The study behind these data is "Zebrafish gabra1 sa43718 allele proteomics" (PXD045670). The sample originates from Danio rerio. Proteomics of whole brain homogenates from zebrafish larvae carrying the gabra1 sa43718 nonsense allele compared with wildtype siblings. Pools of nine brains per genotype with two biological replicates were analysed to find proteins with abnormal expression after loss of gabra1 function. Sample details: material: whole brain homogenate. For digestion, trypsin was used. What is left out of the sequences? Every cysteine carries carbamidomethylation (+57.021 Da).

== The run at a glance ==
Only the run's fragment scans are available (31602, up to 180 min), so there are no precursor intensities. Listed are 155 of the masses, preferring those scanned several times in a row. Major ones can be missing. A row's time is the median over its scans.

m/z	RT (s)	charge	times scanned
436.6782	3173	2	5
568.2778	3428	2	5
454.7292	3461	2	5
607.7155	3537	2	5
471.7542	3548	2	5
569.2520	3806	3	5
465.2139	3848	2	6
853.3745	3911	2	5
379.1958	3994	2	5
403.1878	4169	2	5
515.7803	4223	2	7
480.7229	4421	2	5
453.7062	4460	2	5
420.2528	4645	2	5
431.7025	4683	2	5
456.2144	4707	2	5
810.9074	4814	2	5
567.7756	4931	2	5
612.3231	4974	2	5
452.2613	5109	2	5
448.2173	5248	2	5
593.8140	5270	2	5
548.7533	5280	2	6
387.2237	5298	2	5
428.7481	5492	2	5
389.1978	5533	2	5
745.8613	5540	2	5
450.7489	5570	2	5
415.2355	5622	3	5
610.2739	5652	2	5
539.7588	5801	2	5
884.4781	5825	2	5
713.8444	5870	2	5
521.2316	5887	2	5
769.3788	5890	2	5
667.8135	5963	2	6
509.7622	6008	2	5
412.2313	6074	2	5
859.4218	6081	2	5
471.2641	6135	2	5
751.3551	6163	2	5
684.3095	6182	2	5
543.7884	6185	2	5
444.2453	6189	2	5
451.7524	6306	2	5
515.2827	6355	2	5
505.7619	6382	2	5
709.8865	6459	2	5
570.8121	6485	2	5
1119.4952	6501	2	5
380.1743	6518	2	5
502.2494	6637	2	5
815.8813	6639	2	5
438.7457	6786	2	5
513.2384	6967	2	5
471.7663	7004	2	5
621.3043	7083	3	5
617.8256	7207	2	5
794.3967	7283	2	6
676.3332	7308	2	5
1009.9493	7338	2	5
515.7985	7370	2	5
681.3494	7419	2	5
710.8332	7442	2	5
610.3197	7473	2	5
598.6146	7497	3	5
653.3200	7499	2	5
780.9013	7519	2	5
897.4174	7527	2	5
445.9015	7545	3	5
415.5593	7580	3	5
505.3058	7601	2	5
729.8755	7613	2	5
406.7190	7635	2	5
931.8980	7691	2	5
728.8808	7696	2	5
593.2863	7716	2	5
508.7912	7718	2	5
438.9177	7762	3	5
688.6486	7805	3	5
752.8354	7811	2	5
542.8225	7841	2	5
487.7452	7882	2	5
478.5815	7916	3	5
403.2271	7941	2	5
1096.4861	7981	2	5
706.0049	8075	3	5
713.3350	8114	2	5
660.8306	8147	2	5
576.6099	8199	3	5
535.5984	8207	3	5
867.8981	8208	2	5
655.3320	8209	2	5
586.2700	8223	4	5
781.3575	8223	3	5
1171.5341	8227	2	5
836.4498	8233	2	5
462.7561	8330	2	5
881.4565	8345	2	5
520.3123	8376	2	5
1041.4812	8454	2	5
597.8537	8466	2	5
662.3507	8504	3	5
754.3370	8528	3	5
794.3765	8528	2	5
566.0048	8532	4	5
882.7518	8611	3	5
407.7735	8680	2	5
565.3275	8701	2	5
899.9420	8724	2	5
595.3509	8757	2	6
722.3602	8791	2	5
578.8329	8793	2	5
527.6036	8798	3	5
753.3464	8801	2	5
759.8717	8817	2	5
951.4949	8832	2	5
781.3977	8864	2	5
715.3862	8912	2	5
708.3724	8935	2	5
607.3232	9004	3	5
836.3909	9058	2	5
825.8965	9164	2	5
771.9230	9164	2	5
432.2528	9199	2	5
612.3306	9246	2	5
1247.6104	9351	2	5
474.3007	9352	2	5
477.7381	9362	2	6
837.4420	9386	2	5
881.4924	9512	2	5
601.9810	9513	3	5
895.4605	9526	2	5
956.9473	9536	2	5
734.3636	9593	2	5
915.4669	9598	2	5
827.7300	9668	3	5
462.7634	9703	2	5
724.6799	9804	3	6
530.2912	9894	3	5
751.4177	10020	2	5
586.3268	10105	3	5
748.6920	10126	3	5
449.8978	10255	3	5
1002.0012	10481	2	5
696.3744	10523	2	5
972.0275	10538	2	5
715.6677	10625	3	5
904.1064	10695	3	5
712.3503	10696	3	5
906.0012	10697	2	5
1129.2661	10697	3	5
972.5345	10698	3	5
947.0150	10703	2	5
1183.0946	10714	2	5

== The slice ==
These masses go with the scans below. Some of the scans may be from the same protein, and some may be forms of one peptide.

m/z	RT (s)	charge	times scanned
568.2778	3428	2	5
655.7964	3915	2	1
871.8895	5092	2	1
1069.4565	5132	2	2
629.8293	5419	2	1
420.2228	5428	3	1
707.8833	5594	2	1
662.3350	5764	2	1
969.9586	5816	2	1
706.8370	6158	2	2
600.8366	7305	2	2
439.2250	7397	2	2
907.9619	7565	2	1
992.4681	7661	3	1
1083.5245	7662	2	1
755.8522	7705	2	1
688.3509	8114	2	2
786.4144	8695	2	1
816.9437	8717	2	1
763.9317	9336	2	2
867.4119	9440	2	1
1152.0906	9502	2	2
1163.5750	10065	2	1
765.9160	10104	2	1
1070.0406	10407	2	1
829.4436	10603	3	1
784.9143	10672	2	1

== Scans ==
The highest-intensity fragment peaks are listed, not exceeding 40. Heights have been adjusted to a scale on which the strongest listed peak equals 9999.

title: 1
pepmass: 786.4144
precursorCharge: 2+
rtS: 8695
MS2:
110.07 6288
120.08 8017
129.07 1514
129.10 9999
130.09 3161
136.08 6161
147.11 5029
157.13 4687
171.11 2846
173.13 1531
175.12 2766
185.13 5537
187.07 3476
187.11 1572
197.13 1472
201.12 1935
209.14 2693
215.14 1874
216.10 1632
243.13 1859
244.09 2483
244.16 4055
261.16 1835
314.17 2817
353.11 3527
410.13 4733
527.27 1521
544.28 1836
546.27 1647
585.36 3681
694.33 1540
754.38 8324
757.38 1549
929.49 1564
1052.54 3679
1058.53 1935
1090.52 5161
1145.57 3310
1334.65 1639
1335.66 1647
First choice: ALELSEENTPVIEK (confidence 0.99)
Source protein: Uncharacterized protein srcap isoform X1 (srcap, A0AC58GY09)
Annotated peaks: y1-H2O (129.10), y1-NH3 (130.09), y1 (147.11), a2 (157.13), b2 (185.13), b3 (314.17), y5 (585.36), y8 (929.49), y9 (1058.53), y10 (1145.57)

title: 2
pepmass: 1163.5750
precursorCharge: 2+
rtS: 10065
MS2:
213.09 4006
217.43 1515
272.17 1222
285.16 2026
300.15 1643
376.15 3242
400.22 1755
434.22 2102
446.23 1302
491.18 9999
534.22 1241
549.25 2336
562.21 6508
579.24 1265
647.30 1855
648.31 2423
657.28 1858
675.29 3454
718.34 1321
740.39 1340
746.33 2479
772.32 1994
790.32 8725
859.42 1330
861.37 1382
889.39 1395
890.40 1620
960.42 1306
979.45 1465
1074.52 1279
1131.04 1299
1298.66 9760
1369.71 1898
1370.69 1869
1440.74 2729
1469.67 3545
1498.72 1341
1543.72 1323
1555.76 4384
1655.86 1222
First choice: AVN[Deamidated]GLTDVDAAPLSEELETQPR (confidence 0.55)
Source protein: Eukaryotic translation initiation factor 4 gamma 3 isoform X1 (eif4g3b, A0AC58IL91), if the peptide is right
Annotated peaks: y2 (272.17), y11 (1298.66), y12 (1369.71), y13 (1440.74), y14 (1555.76)

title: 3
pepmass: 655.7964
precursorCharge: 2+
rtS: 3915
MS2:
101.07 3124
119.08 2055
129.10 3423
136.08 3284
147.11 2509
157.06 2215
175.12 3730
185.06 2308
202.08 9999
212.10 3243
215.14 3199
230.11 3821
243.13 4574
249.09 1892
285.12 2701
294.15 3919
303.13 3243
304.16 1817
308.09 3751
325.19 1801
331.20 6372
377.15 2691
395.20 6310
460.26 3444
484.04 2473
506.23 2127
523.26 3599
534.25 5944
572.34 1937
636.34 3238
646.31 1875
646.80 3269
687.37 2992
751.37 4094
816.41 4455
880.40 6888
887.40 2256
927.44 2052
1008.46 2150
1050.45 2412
First choice: SNTQEDIQTM[Oxidation]K (confidence 0.99)
Source protein: chymotrypsin (ctrb.3, Q561U4)
Annotated peaks: Q immonium (101.07), y1-H2O (129.10), y1 (147.11), b2-NH3 (185.06), b2 (202.08), int(TQ-H2O) (212.10), int(TQ) (230.11), int(TM[Oxidation]) (249.09), b3-H2O (285.12), y2 (294.15), b3 (303.13), y3-CH4SO (331.20), int(QTM[Oxidation]) (377.15), y3 (395.20), y4-NH3 (506.23), y4 (523.26), y5-CH4SO (572.34), y5 (636.34), prec-H2O(2+) (646.80), y6-CH4SO (687.37), y6 (751.37), y7-CH4SO (816.41), y7 (880.40), y8 (1008.46)

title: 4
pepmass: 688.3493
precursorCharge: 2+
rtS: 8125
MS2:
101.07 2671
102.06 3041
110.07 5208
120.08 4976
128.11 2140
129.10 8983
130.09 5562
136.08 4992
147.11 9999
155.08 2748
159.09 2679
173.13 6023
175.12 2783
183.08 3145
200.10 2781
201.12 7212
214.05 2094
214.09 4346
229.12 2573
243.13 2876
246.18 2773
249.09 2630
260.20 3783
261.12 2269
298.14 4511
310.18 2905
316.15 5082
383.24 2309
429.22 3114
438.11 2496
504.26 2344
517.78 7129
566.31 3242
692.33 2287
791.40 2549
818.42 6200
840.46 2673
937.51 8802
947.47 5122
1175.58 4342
First choice: VTDLESQVEEVK (confidence 0.99)
Source protein: Neurabin-2 (ppp1r9bb, A0ACD6B7D6)
Annotated peaks: Q immonium (101.07), E immonium (102.06), y1-H2O (129.10), y1-NH3 (130.09), y1 (147.11), a2 (173.13), b2 (201.12), y2 (246.18), b3-H2O (298.14), b3 (316.15), y4 (504.26), y7 (818.42), y8 (947.47), y10 (1175.58)

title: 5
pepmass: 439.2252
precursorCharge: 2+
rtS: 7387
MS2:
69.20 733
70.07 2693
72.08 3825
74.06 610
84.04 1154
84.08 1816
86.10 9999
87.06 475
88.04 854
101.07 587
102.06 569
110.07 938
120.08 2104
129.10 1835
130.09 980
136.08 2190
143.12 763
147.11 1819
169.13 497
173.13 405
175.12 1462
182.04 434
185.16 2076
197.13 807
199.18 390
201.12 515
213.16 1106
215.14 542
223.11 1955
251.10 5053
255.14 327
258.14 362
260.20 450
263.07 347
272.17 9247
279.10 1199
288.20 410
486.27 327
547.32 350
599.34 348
First choice: DYIVDPR (confidence 0.95)
Source protein: Neural cell adhesion molecule L1 (nfasca, A0AB32U331)
Annotated peaks: P immonium (70.07), V immonium (72.08), L/I immonium (86.10), a1 (88.04), Y immonium (136.08), y1 (175.12), int(IV-CO) (185.16), int(IV) (213.16), a2 (251.10), y2-NH3 (255.14), y2 (272.17), b2 (279.10), y4 (486.27)

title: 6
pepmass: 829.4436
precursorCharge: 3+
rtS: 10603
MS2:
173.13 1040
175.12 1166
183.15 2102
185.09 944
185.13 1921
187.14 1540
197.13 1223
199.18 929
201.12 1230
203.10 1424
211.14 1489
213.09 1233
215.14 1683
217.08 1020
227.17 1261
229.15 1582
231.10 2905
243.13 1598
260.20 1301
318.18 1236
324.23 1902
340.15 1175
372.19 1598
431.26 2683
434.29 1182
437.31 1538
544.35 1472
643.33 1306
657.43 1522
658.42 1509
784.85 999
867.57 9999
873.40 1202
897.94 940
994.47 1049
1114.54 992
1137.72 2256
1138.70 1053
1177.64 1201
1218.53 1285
First choice: TELDALM[Oxidation]TDETIGNVPILILGNK (confidence 0.90)
Source protein: small monomeric GTPase (sar1b, Q6PBX2)
Annotated peaks: int(PI-CO) (183.15), int(AL) (185.13), int(TI-CO) (187.14), int(VP) (197.13), int(IL-CO) (199.18), a2 (203.10), int(PI) (211.14), b2-H2O (213.09), int(TI) (215.14), int(TD) (217.08), int(IL) (227.17), b2 (231.10), int(EL) (243.13), y3 (318.18), int(PIL) (324.23), y4 (431.26), y8(2+) (434.29), int(PILI) (437.31), y5 (544.35), b6 (643.33), y6 (657.43), y8 (867.57), b8-H2O (873.40), b11-H2O (1218.53)

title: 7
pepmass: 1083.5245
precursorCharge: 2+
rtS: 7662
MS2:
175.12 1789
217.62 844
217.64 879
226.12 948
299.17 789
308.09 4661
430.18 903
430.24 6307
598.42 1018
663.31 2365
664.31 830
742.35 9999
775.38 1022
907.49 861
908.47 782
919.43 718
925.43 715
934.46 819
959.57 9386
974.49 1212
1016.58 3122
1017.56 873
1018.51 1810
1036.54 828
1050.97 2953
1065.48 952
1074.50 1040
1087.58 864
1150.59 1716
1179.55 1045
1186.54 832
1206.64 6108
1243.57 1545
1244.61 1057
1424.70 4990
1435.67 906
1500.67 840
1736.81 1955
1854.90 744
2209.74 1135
First choice: SASAGRPDPPQDLELSDPSAR (confidence 0.60)
Source protein: Neural cell adhesion molecule L1 (nfasca, A0AB32U331), if the peptide is right
Annotated peaks: y1 (175.12), y4 (430.24), b8 (742.35), b10-NH3 (919.43), y13 (1424.70), b17 (1736.81)

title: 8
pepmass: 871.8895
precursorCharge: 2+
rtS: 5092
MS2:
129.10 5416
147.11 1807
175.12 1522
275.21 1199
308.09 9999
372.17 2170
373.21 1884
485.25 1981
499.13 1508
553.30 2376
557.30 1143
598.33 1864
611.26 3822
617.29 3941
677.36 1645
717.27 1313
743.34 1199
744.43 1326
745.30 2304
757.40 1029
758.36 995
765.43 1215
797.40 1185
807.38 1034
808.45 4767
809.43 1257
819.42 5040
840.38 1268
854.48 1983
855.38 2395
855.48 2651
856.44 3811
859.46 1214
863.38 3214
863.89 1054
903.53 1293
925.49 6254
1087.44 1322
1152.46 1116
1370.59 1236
First choice: GVSGSGGLHEGSSEEPEK (confidence 0.60)
Source protein: Uncharacterized protein srcap isoform X1 (srcap, A0AC58GY09), if the peptide is right
Annotated peaks: a2 (129.10), y1 (147.11), y3 (373.21), prec-NH3(2+) (863.38), b15 (1370.59)

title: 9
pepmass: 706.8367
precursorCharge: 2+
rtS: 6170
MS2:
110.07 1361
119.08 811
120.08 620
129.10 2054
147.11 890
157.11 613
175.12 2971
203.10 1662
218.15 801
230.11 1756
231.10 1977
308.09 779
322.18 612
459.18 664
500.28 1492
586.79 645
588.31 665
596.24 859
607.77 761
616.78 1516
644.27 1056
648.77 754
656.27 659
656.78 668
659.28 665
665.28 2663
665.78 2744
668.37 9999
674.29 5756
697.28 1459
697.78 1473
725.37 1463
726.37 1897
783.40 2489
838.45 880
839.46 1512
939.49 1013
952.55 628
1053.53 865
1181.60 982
First choice: TEENGVDPAPVER (confidence 0.99)
Source protein: Ubiquitin-associated protein 2a isoform X1 (ubap2a, A0A8M6Z3P0)
Annotated peaks: y1-H2O (157.11), y1 (175.12), a2 (203.10), b2 (231.10), y4 (500.28), y6 (668.37), y7 (783.40), y9 (939.49), y10 (1053.53)

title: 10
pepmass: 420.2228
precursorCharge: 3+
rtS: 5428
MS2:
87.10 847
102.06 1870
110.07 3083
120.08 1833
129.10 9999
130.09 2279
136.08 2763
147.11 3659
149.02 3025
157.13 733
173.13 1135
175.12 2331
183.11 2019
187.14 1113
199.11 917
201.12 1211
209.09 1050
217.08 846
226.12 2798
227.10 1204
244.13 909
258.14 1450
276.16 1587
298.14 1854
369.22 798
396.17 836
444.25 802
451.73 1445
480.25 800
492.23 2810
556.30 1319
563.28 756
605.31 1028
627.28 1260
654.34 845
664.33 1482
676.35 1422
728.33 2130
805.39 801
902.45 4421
First choice: IDKPEAISEEK (confidence 0.99)
Source protein: small monomeric GTPase (sar1b, Q6PBX2)
Annotated peaks: E immonium (102.06), y1-H2O (129.10), y1-NH3 (130.09), y1 (147.11), a2 (201.12), y2-H2O (258.14), y2 (276.16), int(PEA) (298.14), y8(2+) (451.73), y4 (492.23), y5 (605.31), b6 (654.34), y6 (676.35), y7 (805.39), y8 (902.45)

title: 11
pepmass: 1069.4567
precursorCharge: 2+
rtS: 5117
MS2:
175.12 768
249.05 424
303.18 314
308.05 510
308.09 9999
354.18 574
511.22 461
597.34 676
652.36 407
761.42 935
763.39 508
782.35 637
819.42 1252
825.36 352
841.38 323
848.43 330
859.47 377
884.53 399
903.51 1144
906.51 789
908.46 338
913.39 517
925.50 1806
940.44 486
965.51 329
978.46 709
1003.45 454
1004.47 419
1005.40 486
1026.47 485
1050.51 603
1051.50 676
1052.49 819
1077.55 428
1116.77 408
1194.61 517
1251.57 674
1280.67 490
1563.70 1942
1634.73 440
First choice: DGPSM[Oxidation]APSQTGDSQGSSTQQR (confidence 0.90)
Source protein: Ubiquitin-associated protein 2a isoform X1 (ubap2a, A0A8M6Z3P0)
Annotated peaks: y1 (175.12), y2 (303.18), b6-CH4SO (511.22), y15(2+) (782.35), y9 (978.46), y12 (1251.57), y15 (1563.70), y16 (1634.73)

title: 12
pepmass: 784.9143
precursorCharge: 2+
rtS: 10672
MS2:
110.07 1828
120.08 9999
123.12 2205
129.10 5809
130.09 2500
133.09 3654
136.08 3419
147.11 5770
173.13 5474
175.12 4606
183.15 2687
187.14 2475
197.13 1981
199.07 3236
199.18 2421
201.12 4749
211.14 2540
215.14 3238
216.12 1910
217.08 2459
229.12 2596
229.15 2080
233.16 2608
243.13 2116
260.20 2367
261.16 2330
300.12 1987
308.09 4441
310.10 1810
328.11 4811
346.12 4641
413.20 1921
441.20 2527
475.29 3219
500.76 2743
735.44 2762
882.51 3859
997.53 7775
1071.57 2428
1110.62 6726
First choice: ESEIIDFFLGSALK (confidence 0.99)
Source protein: Small ribosomal subunit protein uS5 (rps2, Q6NWC3)
Annotated peaks: F immonium (120.08), y1-H2O (129.10), y1-NH3 (130.09), y1 (147.11), b2-H2O (199.07), int(ID-CO) (201.12), int(EI-CO) (215.14), b2 (217.08), int(ID) (229.12), int(FL-CO) (233.16), int(EI) (243.13), y2 (260.20), int(FL) (261.16), b3-H2O (328.11), b3 (346.12), b4-H2O (441.20), y5 (475.29), y7 (735.44), y8 (882.51), y9 (997.53), y10 (1110.62)

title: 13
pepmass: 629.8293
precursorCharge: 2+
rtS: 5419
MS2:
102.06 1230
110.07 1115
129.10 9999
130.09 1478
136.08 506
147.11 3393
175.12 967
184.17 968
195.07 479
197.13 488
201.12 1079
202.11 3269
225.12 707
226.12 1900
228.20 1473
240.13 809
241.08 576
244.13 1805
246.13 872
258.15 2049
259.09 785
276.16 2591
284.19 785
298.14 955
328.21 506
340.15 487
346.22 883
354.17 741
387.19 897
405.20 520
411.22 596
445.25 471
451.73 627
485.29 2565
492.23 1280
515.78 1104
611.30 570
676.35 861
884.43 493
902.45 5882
Same neutral mass as scan 10, in a different charge state and at about the same time. Recurring here: scan 10's y1, y2, y4, y6, y8 and y8(2+).
First choice: IDKPEAISEEK (confidence 0.99)
Source protein: small monomeric GTPase (sar1b, Q6PBX2)
Annotated peaks: E immonium (102.06), y1-H2O (129.10), y1-NH3 (130.09), y1 (147.11), a2 (201.12), y2-H2O (258.15), y2 (276.16), int(PEA) (298.14), y3-H2O (387.19), y3 (405.20), int(PEAI) (411.22), y8(2+) (451.73), y4 (492.23), y9(2+) (515.78), y6 (676.35), y8-H2O (884.43), y8 (902.45)

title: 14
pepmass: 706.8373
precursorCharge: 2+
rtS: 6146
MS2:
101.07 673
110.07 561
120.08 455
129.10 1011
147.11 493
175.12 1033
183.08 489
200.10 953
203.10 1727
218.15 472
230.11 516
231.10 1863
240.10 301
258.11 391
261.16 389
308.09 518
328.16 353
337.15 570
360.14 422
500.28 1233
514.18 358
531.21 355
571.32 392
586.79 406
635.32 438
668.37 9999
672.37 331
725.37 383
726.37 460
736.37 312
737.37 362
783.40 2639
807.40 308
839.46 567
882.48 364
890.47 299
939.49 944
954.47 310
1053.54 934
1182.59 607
The same precursor as scan 9 and at about the same time. Recurring here: scan 9's b2, y1, y4, y6, y7, y9 and y10.
First choice: TEENGVDPAPVER (confidence 0.99)
Source protein: Ubiquitin-associated protein 2a isoform X1 (ubap2a, A0A8M6Z3P0)
Annotated peaks: y1 (175.12), a2 (203.10), b2 (231.10), b3 (360.14), y4 (500.28), b5-NH3 (514.18), b5 (531.21), y5 (571.32), y6 (668.37), y7 (783.40), y8 (882.48), y9 (939.49), y10 (1053.54), y11 (1182.59)
Apparently also in the isolation window: AQQEFATGVM[Oxidation]ANK/2 at m/z 705.84, with y1 (147.11), b2 (200.10), y2 (261.16), b3 (328.16), y6 (635.32), y7 (736.37), y8 (807.40), y9 (954.47)

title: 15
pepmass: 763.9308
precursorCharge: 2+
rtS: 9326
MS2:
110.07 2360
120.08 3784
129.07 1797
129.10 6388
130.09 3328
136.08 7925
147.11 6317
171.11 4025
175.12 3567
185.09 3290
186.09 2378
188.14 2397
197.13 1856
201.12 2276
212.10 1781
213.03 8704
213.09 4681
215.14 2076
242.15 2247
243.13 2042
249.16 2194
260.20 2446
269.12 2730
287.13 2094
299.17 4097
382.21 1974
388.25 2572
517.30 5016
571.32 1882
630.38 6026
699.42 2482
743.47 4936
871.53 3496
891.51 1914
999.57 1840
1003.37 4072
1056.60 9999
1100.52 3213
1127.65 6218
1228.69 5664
First choice: LGQTAGQQILEQLK (confidence 0.99)
Source protein: Ubiquitin-associated protein 2a isoform X1 (ubap2a, A0A8M6Z3P0)
Annotated peaks: int(AG) (129.07), y1-H2O (129.10), y1-NH3 (130.09), y1 (147.11), b2 (171.11), int(GQ) (186.09), int(LE-CO) (215.14), int(QI) (242.15), int(LE) (243.13), y2 (260.20), int(GQT-H2O) (269.12), int(GQT) (287.13), b3 (299.17), b4-H2O (382.21), y3 (388.25), y4 (517.30), y5 (630.38), y6 (743.47), y7 (871.53), y8 (999.57), y9 (1056.60), y10 (1127.65), y11 (1228.69)

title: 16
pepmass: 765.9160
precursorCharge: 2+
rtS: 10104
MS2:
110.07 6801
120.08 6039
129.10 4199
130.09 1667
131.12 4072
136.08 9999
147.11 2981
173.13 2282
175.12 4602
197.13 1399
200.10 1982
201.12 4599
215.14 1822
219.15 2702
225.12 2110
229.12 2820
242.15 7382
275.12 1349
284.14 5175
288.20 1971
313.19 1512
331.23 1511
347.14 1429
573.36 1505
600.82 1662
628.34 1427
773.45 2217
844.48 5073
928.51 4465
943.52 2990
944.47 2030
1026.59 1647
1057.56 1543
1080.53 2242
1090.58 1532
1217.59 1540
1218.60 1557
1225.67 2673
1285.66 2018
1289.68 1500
First choice: LQAQM[Oxidation]VAAELEALK (confidence 0.99)
Source protein: Mitotic spindle assembly checkpoint protein MAD1 isoform X1 (mad1l1, A0AC58HGI8)
Annotated peaks: y1-H2O (129.10), y1-NH3 (130.09), y1 (147.11), b2-NH3 (225.12), b2 (242.15), b3 (313.19), y3 (331.23), int(AQM[Oxidation]) (347.14), y5 (573.36), y11-H2O(2+) (600.82), y7 (773.45), y8 (844.48), y10-CH4SO (1026.59), y10 (1090.58), y12-CH4SO (1225.67), y12 (1289.68)

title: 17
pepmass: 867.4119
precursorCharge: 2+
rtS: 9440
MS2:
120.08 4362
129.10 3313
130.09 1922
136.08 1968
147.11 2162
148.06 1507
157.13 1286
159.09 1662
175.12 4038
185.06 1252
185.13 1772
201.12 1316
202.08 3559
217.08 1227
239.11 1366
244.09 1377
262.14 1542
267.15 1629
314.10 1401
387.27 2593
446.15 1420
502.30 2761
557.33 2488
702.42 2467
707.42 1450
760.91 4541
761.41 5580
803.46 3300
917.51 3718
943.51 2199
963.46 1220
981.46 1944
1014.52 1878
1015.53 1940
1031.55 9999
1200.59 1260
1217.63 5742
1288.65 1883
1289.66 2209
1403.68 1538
First choice: SNEDAWNNTSIDLVR (confidence 0.99)
Source protein: Acyl-coenzyme A oxidase (acox1, F1R071)
Annotated peaks: W immonium (159.09), y1 (175.12), b2-NH3 (185.06), int(SI) (201.12), b2 (202.08), int(NE) (244.09), b3-NH3 (314.10), y3 (387.27), b4 (446.15), y4 (502.30), y6 (702.42), y7 (803.46), y8 (917.51), y9-NH3 (1014.52), y9 (1031.55), y10-NH3 (1200.59), y10 (1217.63), y11 (1288.65), y11 iso1 (1289.66), y12 (1403.68)

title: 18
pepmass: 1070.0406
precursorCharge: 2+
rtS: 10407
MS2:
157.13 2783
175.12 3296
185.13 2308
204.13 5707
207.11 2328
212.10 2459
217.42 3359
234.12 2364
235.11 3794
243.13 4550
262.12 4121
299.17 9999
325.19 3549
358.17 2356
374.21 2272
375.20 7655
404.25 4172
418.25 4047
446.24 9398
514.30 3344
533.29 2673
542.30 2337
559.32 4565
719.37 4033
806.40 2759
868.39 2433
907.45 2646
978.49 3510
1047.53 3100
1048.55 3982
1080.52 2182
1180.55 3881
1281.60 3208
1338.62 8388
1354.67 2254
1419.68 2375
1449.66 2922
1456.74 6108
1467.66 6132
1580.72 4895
First choice: AINFLLEGTSDATSWETVGK (confidence 0.90)
Source protein: Ubiquitin-associated protein 2a isoform X1 (ubap2a, A0A8M6Z3P0)
Annotated peaks: a2 (157.13), b2 (185.13), y2 (204.13), int(NF-CO) (234.12), int(LE) (243.13), int(NF) (262.12), b3 (299.17), int(INF) (375.20), y4 (404.25), a4 (418.25), b4 (446.24), y5 (533.29), b5-NH3 (542.30), b5 (559.32), y6 (719.37), y7 (806.40), y8 (907.45), y9 (978.49), y11 (1180.55), y12 (1281.60), y13 (1338.62), y14-H2O (1449.66), y14 (1467.66)

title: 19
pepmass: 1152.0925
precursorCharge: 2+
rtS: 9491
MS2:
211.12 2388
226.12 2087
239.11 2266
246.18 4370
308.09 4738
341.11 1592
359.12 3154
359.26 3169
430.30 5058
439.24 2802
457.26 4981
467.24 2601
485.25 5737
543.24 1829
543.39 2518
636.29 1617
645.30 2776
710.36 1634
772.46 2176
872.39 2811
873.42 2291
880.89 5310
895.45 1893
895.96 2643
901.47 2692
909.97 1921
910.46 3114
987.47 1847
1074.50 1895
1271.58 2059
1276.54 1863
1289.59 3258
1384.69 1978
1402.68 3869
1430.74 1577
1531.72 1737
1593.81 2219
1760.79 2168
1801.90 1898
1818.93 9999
First choice: VFTHPQYNSNTIENDIALVK (confidence 0.99)
Source protein: chymotrypsin (ctrb.3, Q561U4)
Annotated peaks: int(TH-CO) (211.12), int(PQ) (226.12), int(TH) (239.11), y2 (246.18), int(END-H2O) (341.11), int(END) (359.12), y3 (359.26), y4 (430.30), a4 (457.26), b4-H2O (467.24), b4 (485.25), y5 (543.39), b11-H2O(2+) (636.29), b11(2+) (645.30), b6 (710.36), y7 (772.46), b15-NH3(2+) (872.39), b7 (873.42), b15(2+) (880.89), y16(2+) (909.97), y16(2+) iso1 (910.46), b8 (987.47), b9 (1074.50), b11-H2O (1271.58), b11 (1289.59), b12 (1402.68), y13 (1430.74), b13 (1531.72), y14 (1593.81), b15 (1760.79), y16-NH3 (1801.90), y16 (1818.93)

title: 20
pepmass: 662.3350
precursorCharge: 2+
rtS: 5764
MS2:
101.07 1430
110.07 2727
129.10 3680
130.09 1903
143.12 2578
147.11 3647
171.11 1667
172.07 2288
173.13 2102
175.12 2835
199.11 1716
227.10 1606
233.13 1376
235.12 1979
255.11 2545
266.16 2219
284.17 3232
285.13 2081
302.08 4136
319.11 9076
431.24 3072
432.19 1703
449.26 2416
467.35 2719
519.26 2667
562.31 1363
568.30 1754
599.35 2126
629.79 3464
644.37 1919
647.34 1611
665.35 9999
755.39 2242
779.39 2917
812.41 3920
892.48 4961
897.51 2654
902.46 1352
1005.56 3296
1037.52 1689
First choice: NGM[Oxidation]ILNPHFHK (confidence 0.99)
Source protein: Large ribosomal subunit protein eL13 (rpl13, Q90Z10)
Annotated peaks: H immonium (110.07), y1-H2O (129.10), y1-NH3 (130.09), y1 (147.11), b2 (172.07), int(PH) (235.12), b3-CH4SO (255.11), y2-H2O (266.16), y2 (284.17), int(HF) (285.13), b3-NH3 (302.08), b3 (319.11), y3 (431.24), b4 (432.19), y4 (568.30), y5 (665.35), y6 (779.39), y7 (892.48), y8 (1005.56)

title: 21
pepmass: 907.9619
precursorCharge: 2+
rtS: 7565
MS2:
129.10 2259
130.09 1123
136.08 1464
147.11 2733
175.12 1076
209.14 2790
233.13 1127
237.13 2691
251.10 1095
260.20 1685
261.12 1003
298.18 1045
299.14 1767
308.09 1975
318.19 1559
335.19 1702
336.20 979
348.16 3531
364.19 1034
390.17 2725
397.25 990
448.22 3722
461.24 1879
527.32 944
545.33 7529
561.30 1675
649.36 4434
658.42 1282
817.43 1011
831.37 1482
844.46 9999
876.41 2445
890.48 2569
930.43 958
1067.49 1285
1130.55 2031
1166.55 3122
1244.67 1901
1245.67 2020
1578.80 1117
First choice: HVVHNTDTYVPYEIK (confidence 0.90)
Source protein: Neural cell adhesion molecule L1 (nfasca, A0AB32U331)
Annotated peaks: y1-H2O (129.10), y1-NH3 (130.09), Y immonium (136.08), y1 (147.11), a2 (209.14), b2 (237.13), y2 (260.20), b3-H2O (318.19), b3 (336.20), int(PYE) (390.17), int(TYVP) (461.24), y5 (649.36), b9 (1067.49), b10 (1166.55), y13 (1578.80)

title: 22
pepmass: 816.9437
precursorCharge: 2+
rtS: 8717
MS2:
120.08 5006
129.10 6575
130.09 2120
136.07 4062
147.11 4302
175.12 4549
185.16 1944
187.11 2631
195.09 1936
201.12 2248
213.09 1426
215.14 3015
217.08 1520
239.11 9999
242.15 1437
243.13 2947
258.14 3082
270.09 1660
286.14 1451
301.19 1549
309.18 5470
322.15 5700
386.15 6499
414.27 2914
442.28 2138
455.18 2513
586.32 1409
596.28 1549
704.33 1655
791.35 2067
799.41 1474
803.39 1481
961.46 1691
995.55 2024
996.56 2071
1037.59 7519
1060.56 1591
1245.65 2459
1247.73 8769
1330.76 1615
First choice: THM[Oxidation]PLPGVVVGDIGPK (confidence 0.90)
Source protein: Acyl-coenzyme A oxidase (acox1, F1R071)
Annotated peaks: y1-H2O (129.10), y1-NH3 (130.09), y1 (147.11), b2 (239.11), int(GDI) (286.14), y3 (301.19), b3-CH4SO (322.15), b3 (386.15), y4 (414.27), y6 (586.32), b5 (596.28), y11 (1037.59), y13 (1247.73), y14-CH4SO (1330.76)

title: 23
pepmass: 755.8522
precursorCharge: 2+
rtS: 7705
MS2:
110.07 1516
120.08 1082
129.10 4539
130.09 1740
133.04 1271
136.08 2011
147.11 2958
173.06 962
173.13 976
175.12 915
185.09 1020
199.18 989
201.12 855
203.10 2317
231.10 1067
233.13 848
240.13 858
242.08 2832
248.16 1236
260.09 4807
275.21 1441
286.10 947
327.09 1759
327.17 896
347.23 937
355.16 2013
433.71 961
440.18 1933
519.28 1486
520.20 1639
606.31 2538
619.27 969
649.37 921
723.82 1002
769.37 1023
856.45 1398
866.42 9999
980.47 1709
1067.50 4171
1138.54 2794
First choice: DGSLASNPYSGDVTK (confidence 0.99)
Source protein: Ubiquitin-associated protein 2a isoform X1 (ubap2a, A0A8M6Z3P0)
Annotated peaks: y1-H2O (129.10), y1-NH3 (130.09), Y immonium (136.08), y1 (147.11), b2 (173.06), int(SL-CO) (173.13), int(SL) (201.12), b3-H2O (242.08), y2 (248.16), b3 (260.09), y3 (347.23), b4-H2O (355.16), y8(2+) (433.71), y5 (519.28), int(PYSGD) (520.20), y6 (606.31), int(PYSGDV) (619.27), y7 (769.37), y8 (866.42), y9 (980.47), y10 (1067.50), y11 (1138.54)

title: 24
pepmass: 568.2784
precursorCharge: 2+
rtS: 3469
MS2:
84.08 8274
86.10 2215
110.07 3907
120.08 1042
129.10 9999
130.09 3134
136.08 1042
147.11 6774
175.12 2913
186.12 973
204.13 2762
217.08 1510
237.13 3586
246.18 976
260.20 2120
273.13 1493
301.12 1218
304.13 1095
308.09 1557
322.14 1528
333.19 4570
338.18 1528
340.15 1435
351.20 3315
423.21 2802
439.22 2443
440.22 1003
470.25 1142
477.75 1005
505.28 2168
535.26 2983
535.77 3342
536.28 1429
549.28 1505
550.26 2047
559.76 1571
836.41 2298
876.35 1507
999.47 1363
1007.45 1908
First choice: KGDSTEEELK (confidence 0.90)
Source protein: Large ribosomal subunit protein eL13 (rpl13, Q90Z10)
Annotated peaks: K-NH3 immonium (84.08), L/I immonium (86.10), y1-H2O (129.10), y1-NH3 (130.09), y1 (147.11), b2 (186.12), y2 (260.20), b6-NH3(2+) (301.12), prec-NH3(2+) (559.76), b8 (876.35), y9 (1007.45)

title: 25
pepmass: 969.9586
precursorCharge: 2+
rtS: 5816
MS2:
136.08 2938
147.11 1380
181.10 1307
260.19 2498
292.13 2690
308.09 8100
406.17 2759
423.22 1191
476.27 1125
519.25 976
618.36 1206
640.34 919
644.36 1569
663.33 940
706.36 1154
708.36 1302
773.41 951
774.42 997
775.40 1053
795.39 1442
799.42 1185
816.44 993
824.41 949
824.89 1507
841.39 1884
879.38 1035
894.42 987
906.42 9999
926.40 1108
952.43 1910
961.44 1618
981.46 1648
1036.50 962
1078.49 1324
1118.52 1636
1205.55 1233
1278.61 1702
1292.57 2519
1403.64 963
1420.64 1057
First choice: YQNLQSSHSTSTESELK (confidence 0.99)
Source protein: Mitotic spindle assembly checkpoint protein MAD1 isoform X1 (mad1l1, A0AC58HGI8)
Annotated peaks: Y immonium (136.08), y1 (147.11), y2 (260.19), b2 (292.13), b3 (406.17), y4 (476.27), b4 (519.25), y6 (706.36), y7-H2O (775.40), y15(2+) (824.41), y8 (894.42), prec-NH3(2+) (961.44), y9 (981.46), y10 (1118.52), y11 (1205.55), y12 (1292.57), y13-NH3 (1403.64), y13 (1420.64)

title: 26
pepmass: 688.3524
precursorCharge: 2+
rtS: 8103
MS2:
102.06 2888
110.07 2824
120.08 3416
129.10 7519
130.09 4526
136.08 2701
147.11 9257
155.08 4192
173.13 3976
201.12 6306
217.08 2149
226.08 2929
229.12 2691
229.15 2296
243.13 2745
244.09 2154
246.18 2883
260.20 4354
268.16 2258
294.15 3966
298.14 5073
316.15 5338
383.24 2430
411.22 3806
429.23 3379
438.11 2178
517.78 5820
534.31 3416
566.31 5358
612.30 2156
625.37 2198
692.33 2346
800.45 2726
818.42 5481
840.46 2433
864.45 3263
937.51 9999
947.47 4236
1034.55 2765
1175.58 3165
Same precursor as scan 4 and at about the same time. Recurring here: scan 4's b2, b3, y1, y2, y7, y8 and y10.
First choice: VTDLESQVEEVK (confidence 0.99)
Source protein: Neurabin-2 (ppp1r9bb, A0ACD6B7D6)
Annotated peaks: E immonium (102.06), y1-H2O (129.10), y1-NH3 (130.09), y1 (147.11), a2 (173.13), b2 (201.12), y2-NH3 (229.15), y2 (246.18), b3-H2O (298.14), b3 (316.15), b4-H2O (411.22), y7 (818.42), y8 (947.47), y10 (1175.58)

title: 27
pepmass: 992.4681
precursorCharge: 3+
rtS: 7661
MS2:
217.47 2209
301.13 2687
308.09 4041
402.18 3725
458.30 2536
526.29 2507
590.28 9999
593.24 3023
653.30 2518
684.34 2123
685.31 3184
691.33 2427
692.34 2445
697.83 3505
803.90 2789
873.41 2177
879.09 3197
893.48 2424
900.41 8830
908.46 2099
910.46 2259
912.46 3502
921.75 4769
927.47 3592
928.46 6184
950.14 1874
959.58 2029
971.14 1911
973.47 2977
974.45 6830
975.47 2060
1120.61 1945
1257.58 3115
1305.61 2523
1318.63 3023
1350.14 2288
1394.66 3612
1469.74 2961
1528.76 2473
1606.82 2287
First choice: LVPSNIQRPDYADHPLGM[Oxidation]SESEQTM[Oxidation]K (confidence 0.60)
Source protein: Methionine aminopeptidase 1 (metap1, Q4QRK0), if the peptide is right
Annotated peaks: y12-CH4SO(2+) (653.30), y12(2+) (685.31), b14(2+) (803.90), y24(3+) (921.75), prec-CH4SO(3+) (971.14), b10 (1120.61), y12-CH4SO (1305.61), b13 (1469.74), b14 (1606.82)

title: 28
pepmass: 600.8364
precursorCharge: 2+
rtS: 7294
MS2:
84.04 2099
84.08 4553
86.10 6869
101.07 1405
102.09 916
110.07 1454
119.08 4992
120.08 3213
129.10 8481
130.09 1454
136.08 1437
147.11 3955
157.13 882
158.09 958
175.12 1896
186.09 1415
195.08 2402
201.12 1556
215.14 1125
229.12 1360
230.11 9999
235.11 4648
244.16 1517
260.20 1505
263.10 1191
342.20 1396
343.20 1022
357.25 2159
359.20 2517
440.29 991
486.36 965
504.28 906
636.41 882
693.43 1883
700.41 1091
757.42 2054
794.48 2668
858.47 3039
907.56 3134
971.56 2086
First choice: TQLTGPVM[Oxidation]PIK (confidence 0.98)
Source protein: Large ribosomal subunit protein eL13 (rpl13, Q90Z10)
Annotated peaks: Q-NH3 immonium (84.04), K-NH3 immonium (84.08), L/I immonium (86.10), Q immonium (101.07), y1-H2O (129.10), y1-NH3 (130.09), y1 (147.11), b2 (230.11), y2 (260.20), b3 (343.20), y3 (357.25), y4-CH4SO (440.29), y4 (504.28), y6-CH4SO (636.41), y7-CH4SO (693.43), y6 (700.41), y7 (757.42), y8-CH4SO (794.48), y8 (858.47), y9-CH4SO (907.56), y9 (971.56)

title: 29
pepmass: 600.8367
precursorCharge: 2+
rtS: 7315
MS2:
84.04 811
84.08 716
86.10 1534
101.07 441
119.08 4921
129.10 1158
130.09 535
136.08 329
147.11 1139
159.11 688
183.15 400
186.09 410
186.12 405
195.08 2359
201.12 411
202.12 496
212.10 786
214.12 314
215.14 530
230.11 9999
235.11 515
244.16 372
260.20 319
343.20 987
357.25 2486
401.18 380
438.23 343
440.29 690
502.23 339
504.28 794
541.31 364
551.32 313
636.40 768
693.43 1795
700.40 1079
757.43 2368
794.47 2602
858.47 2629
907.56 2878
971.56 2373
Same precursor as scan 28 and at about the same time. The peaks in common include that scan's y1, y2, y3, y4, y6, y7, y8 and y9.
First choice: TQLTGPVM[Oxidation]PIK (confidence 0.98)
Source protein: Large ribosomal subunit protein eL13 (rpl13, Q90Z10)
Annotated peaks: Q-NH3 immonium (84.04), K-NH3 immonium (84.08), L/I immonium (86.10), Q immonium (101.07), y1-H2O (129.10), y1-NH3 (130.09), y1 (147.11), a2 (202.12), b2-H2O (212.10), int(LT) (215.14), b2 (230.11), y2 (260.20), b3 (343.20), y3 (357.25), int(GPVM[Oxidation]) (401.18), y4-CH4SO (440.29), y4 (504.28), y10-H2O(2+) (541.31), y6-CH4SO (636.40), y7-CH4SO (693.43), y6 (700.40), y7 (757.43), y8-CH4SO (794.47), y8 (858.47), y9-CH4SO (907.56), y9 (971.56)

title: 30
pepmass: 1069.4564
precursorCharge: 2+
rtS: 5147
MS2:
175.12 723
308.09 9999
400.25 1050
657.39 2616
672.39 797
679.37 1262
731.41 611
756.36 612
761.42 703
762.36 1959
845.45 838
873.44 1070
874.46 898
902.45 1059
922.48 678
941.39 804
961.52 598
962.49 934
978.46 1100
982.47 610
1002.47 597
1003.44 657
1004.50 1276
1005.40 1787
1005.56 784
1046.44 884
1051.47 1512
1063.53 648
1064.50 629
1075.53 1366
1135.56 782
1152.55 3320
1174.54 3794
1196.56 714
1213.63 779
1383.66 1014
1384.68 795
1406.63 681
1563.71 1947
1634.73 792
The same precursor as scan 11. The peaks in common include scan 11's y1, y9, y15 and y16.
First choice: DGPSM[Oxidation]APSQTGDSQGSSTQQR (confidence 0.60)
Source protein: Ubiquitin-associated protein 2a isoform X1 (ubap2a, A0A8M6Z3P0), if the peptide is right
Annotated peaks: y1 (175.12), y9 (978.46), y20-NH3(2+) (1003.44), y15 (1563.71), y16 (1634.73)

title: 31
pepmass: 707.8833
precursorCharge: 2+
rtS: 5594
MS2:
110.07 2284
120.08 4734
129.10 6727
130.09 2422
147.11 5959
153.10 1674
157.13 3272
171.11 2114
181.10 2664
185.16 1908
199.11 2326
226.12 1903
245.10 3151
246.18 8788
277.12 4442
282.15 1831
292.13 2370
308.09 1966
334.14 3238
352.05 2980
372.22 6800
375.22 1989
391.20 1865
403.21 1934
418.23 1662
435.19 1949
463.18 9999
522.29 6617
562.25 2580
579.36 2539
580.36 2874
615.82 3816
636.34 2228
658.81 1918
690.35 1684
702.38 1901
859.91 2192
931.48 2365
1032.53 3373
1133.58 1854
First choice: ALPTTTQTTQPQK (confidence 0.99)
Source protein: Ubiquitin-associated protein 2a isoform X1 (ubap2a, A0A8M6Z3P0)
Annotated peaks: y1-H2O (129.10), y1-NH3 (130.09), y1 (147.11), a2 (157.13), y3 (372.22), y11(2+) (615.82), y6 (702.38), y8 (931.48), y9 (1032.53), y10 (1133.58)

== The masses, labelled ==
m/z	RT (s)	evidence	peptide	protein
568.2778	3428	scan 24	KGDSTEEELK	rpl13
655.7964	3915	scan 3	SNTQEDIQTM[Oxidation]K	ctrb.3
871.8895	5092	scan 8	GVSGSGGLHEGSSEEPEK (uncertain)	srcap, if the peptide is right
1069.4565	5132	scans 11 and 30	DGPSM[Oxidation]APSQTGDSQGSSTQQR	ubap2a
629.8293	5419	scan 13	IDKPEAISEEK	sar1b
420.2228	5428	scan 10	IDKPEAISEEK	sar1b
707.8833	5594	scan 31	ALPTTTQTTQPQK	ubap2a
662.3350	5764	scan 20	NGM[Oxidation]ILNPHFHK	rpl13
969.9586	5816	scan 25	YQNLQSSHSTSTESELK	mad1l1
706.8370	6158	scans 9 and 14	TEENGVDPAPVER	ubap2a
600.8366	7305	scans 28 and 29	TQLTGPVM[Oxidation]PIK	rpl13
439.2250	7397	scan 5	DYIVDPR	nfasca
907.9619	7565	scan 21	HVVHNTDTYVPYEIK	nfasca
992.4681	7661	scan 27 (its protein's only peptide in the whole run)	LVPSNIQRPDYADHPLGM[Oxidation]SESEQTM[Oxidation]K (uncertain)	metap1, if the peptide is right (rests on one peptide)
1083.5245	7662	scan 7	SASAGRPDPPQDLELSDPSAR (uncertain)	nfasca, if the peptide is right
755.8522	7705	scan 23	DGSLASNPYSGDVTK	ubap2a
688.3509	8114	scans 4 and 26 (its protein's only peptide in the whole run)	VTDLESQVEEVK	ppp1r9bb (rests on one peptide)
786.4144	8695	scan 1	ALELSEENTPVIEK	srcap
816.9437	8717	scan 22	THM[Oxidation]PLPGVVVGDIGPK	acox1
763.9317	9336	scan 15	LGQTAGQQILEQLK	ubap2a
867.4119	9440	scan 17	SNEDAWNNTSIDLVR	acox1
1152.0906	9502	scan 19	VFTHPQYNSNTIENDIALVK	ctrb.3
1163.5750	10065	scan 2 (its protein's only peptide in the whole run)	AVN[Deamidated]GLTDVDAAPLSEELETQPR (uncertain)	eif4g3b, if the peptide is right (rests on one peptide)
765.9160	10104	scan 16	LQAQM[Oxidation]VAAELEALK	mad1l1
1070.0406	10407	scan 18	AINFLLEGTSDATSWETVGK	ubap2a
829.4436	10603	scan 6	TELDALM[Oxidation]TDETIGNVPILILGNK	sar1b
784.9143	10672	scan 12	ESEIIDFFLGSALK	rps2

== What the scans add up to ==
- Scans 3 and 19: 2 peptides of chymotrypsin (ctrb.3, Q561U4). These scans cover residues 94-104 and 108-127 of its 265 residues.
- Scans 5 and 21: 2 peptides of Neural cell adhesion molecule L1 (nfasca, A0AB32U331). These scans cover residues 51-57 and 802-816 of its 1391 residues. Scan 7 may belong here too.
- Scans 6, 10 and 13: 2 peptides of small monomeric GTPase (sar1b, Q6PBX2). These scans cover residues 113-146 of its 198 residues.
- Scans 9, 11, 14, 15, 18, 23 and 31: 6 peptides of Ubiquitin-associated protein 2a isoform X1 (ubap2a, A0A8M6Z3P0). These scans cover residues 17-29, 84-103, 152-164, 348-361, 478-498 and 886-900 of its 1176 residues. Scan 30 may belong here too.
- Scans 16 and 25: 2 peptides of Mitotic spindle assembly checkpoint protein MAD1 isoform X1 (mad1l1, A0AC58HGI8). These scans cover residues 207-223 and 467-480 of its 717 residues.
- Scans 17 and 22: 2 peptides of Acyl-coenzyme A oxidase (acox1, F1R071). These scans cover residues 214-229 and 510-524 of its 660 residues.
- Scans 20, 24, 28 and 29: 3 peptides of Large ribosomal subunit protein eL13 (rpl13, Q90Z10). These scans cover residues 6-16, 136-145 and 148-158 of its 211 residues.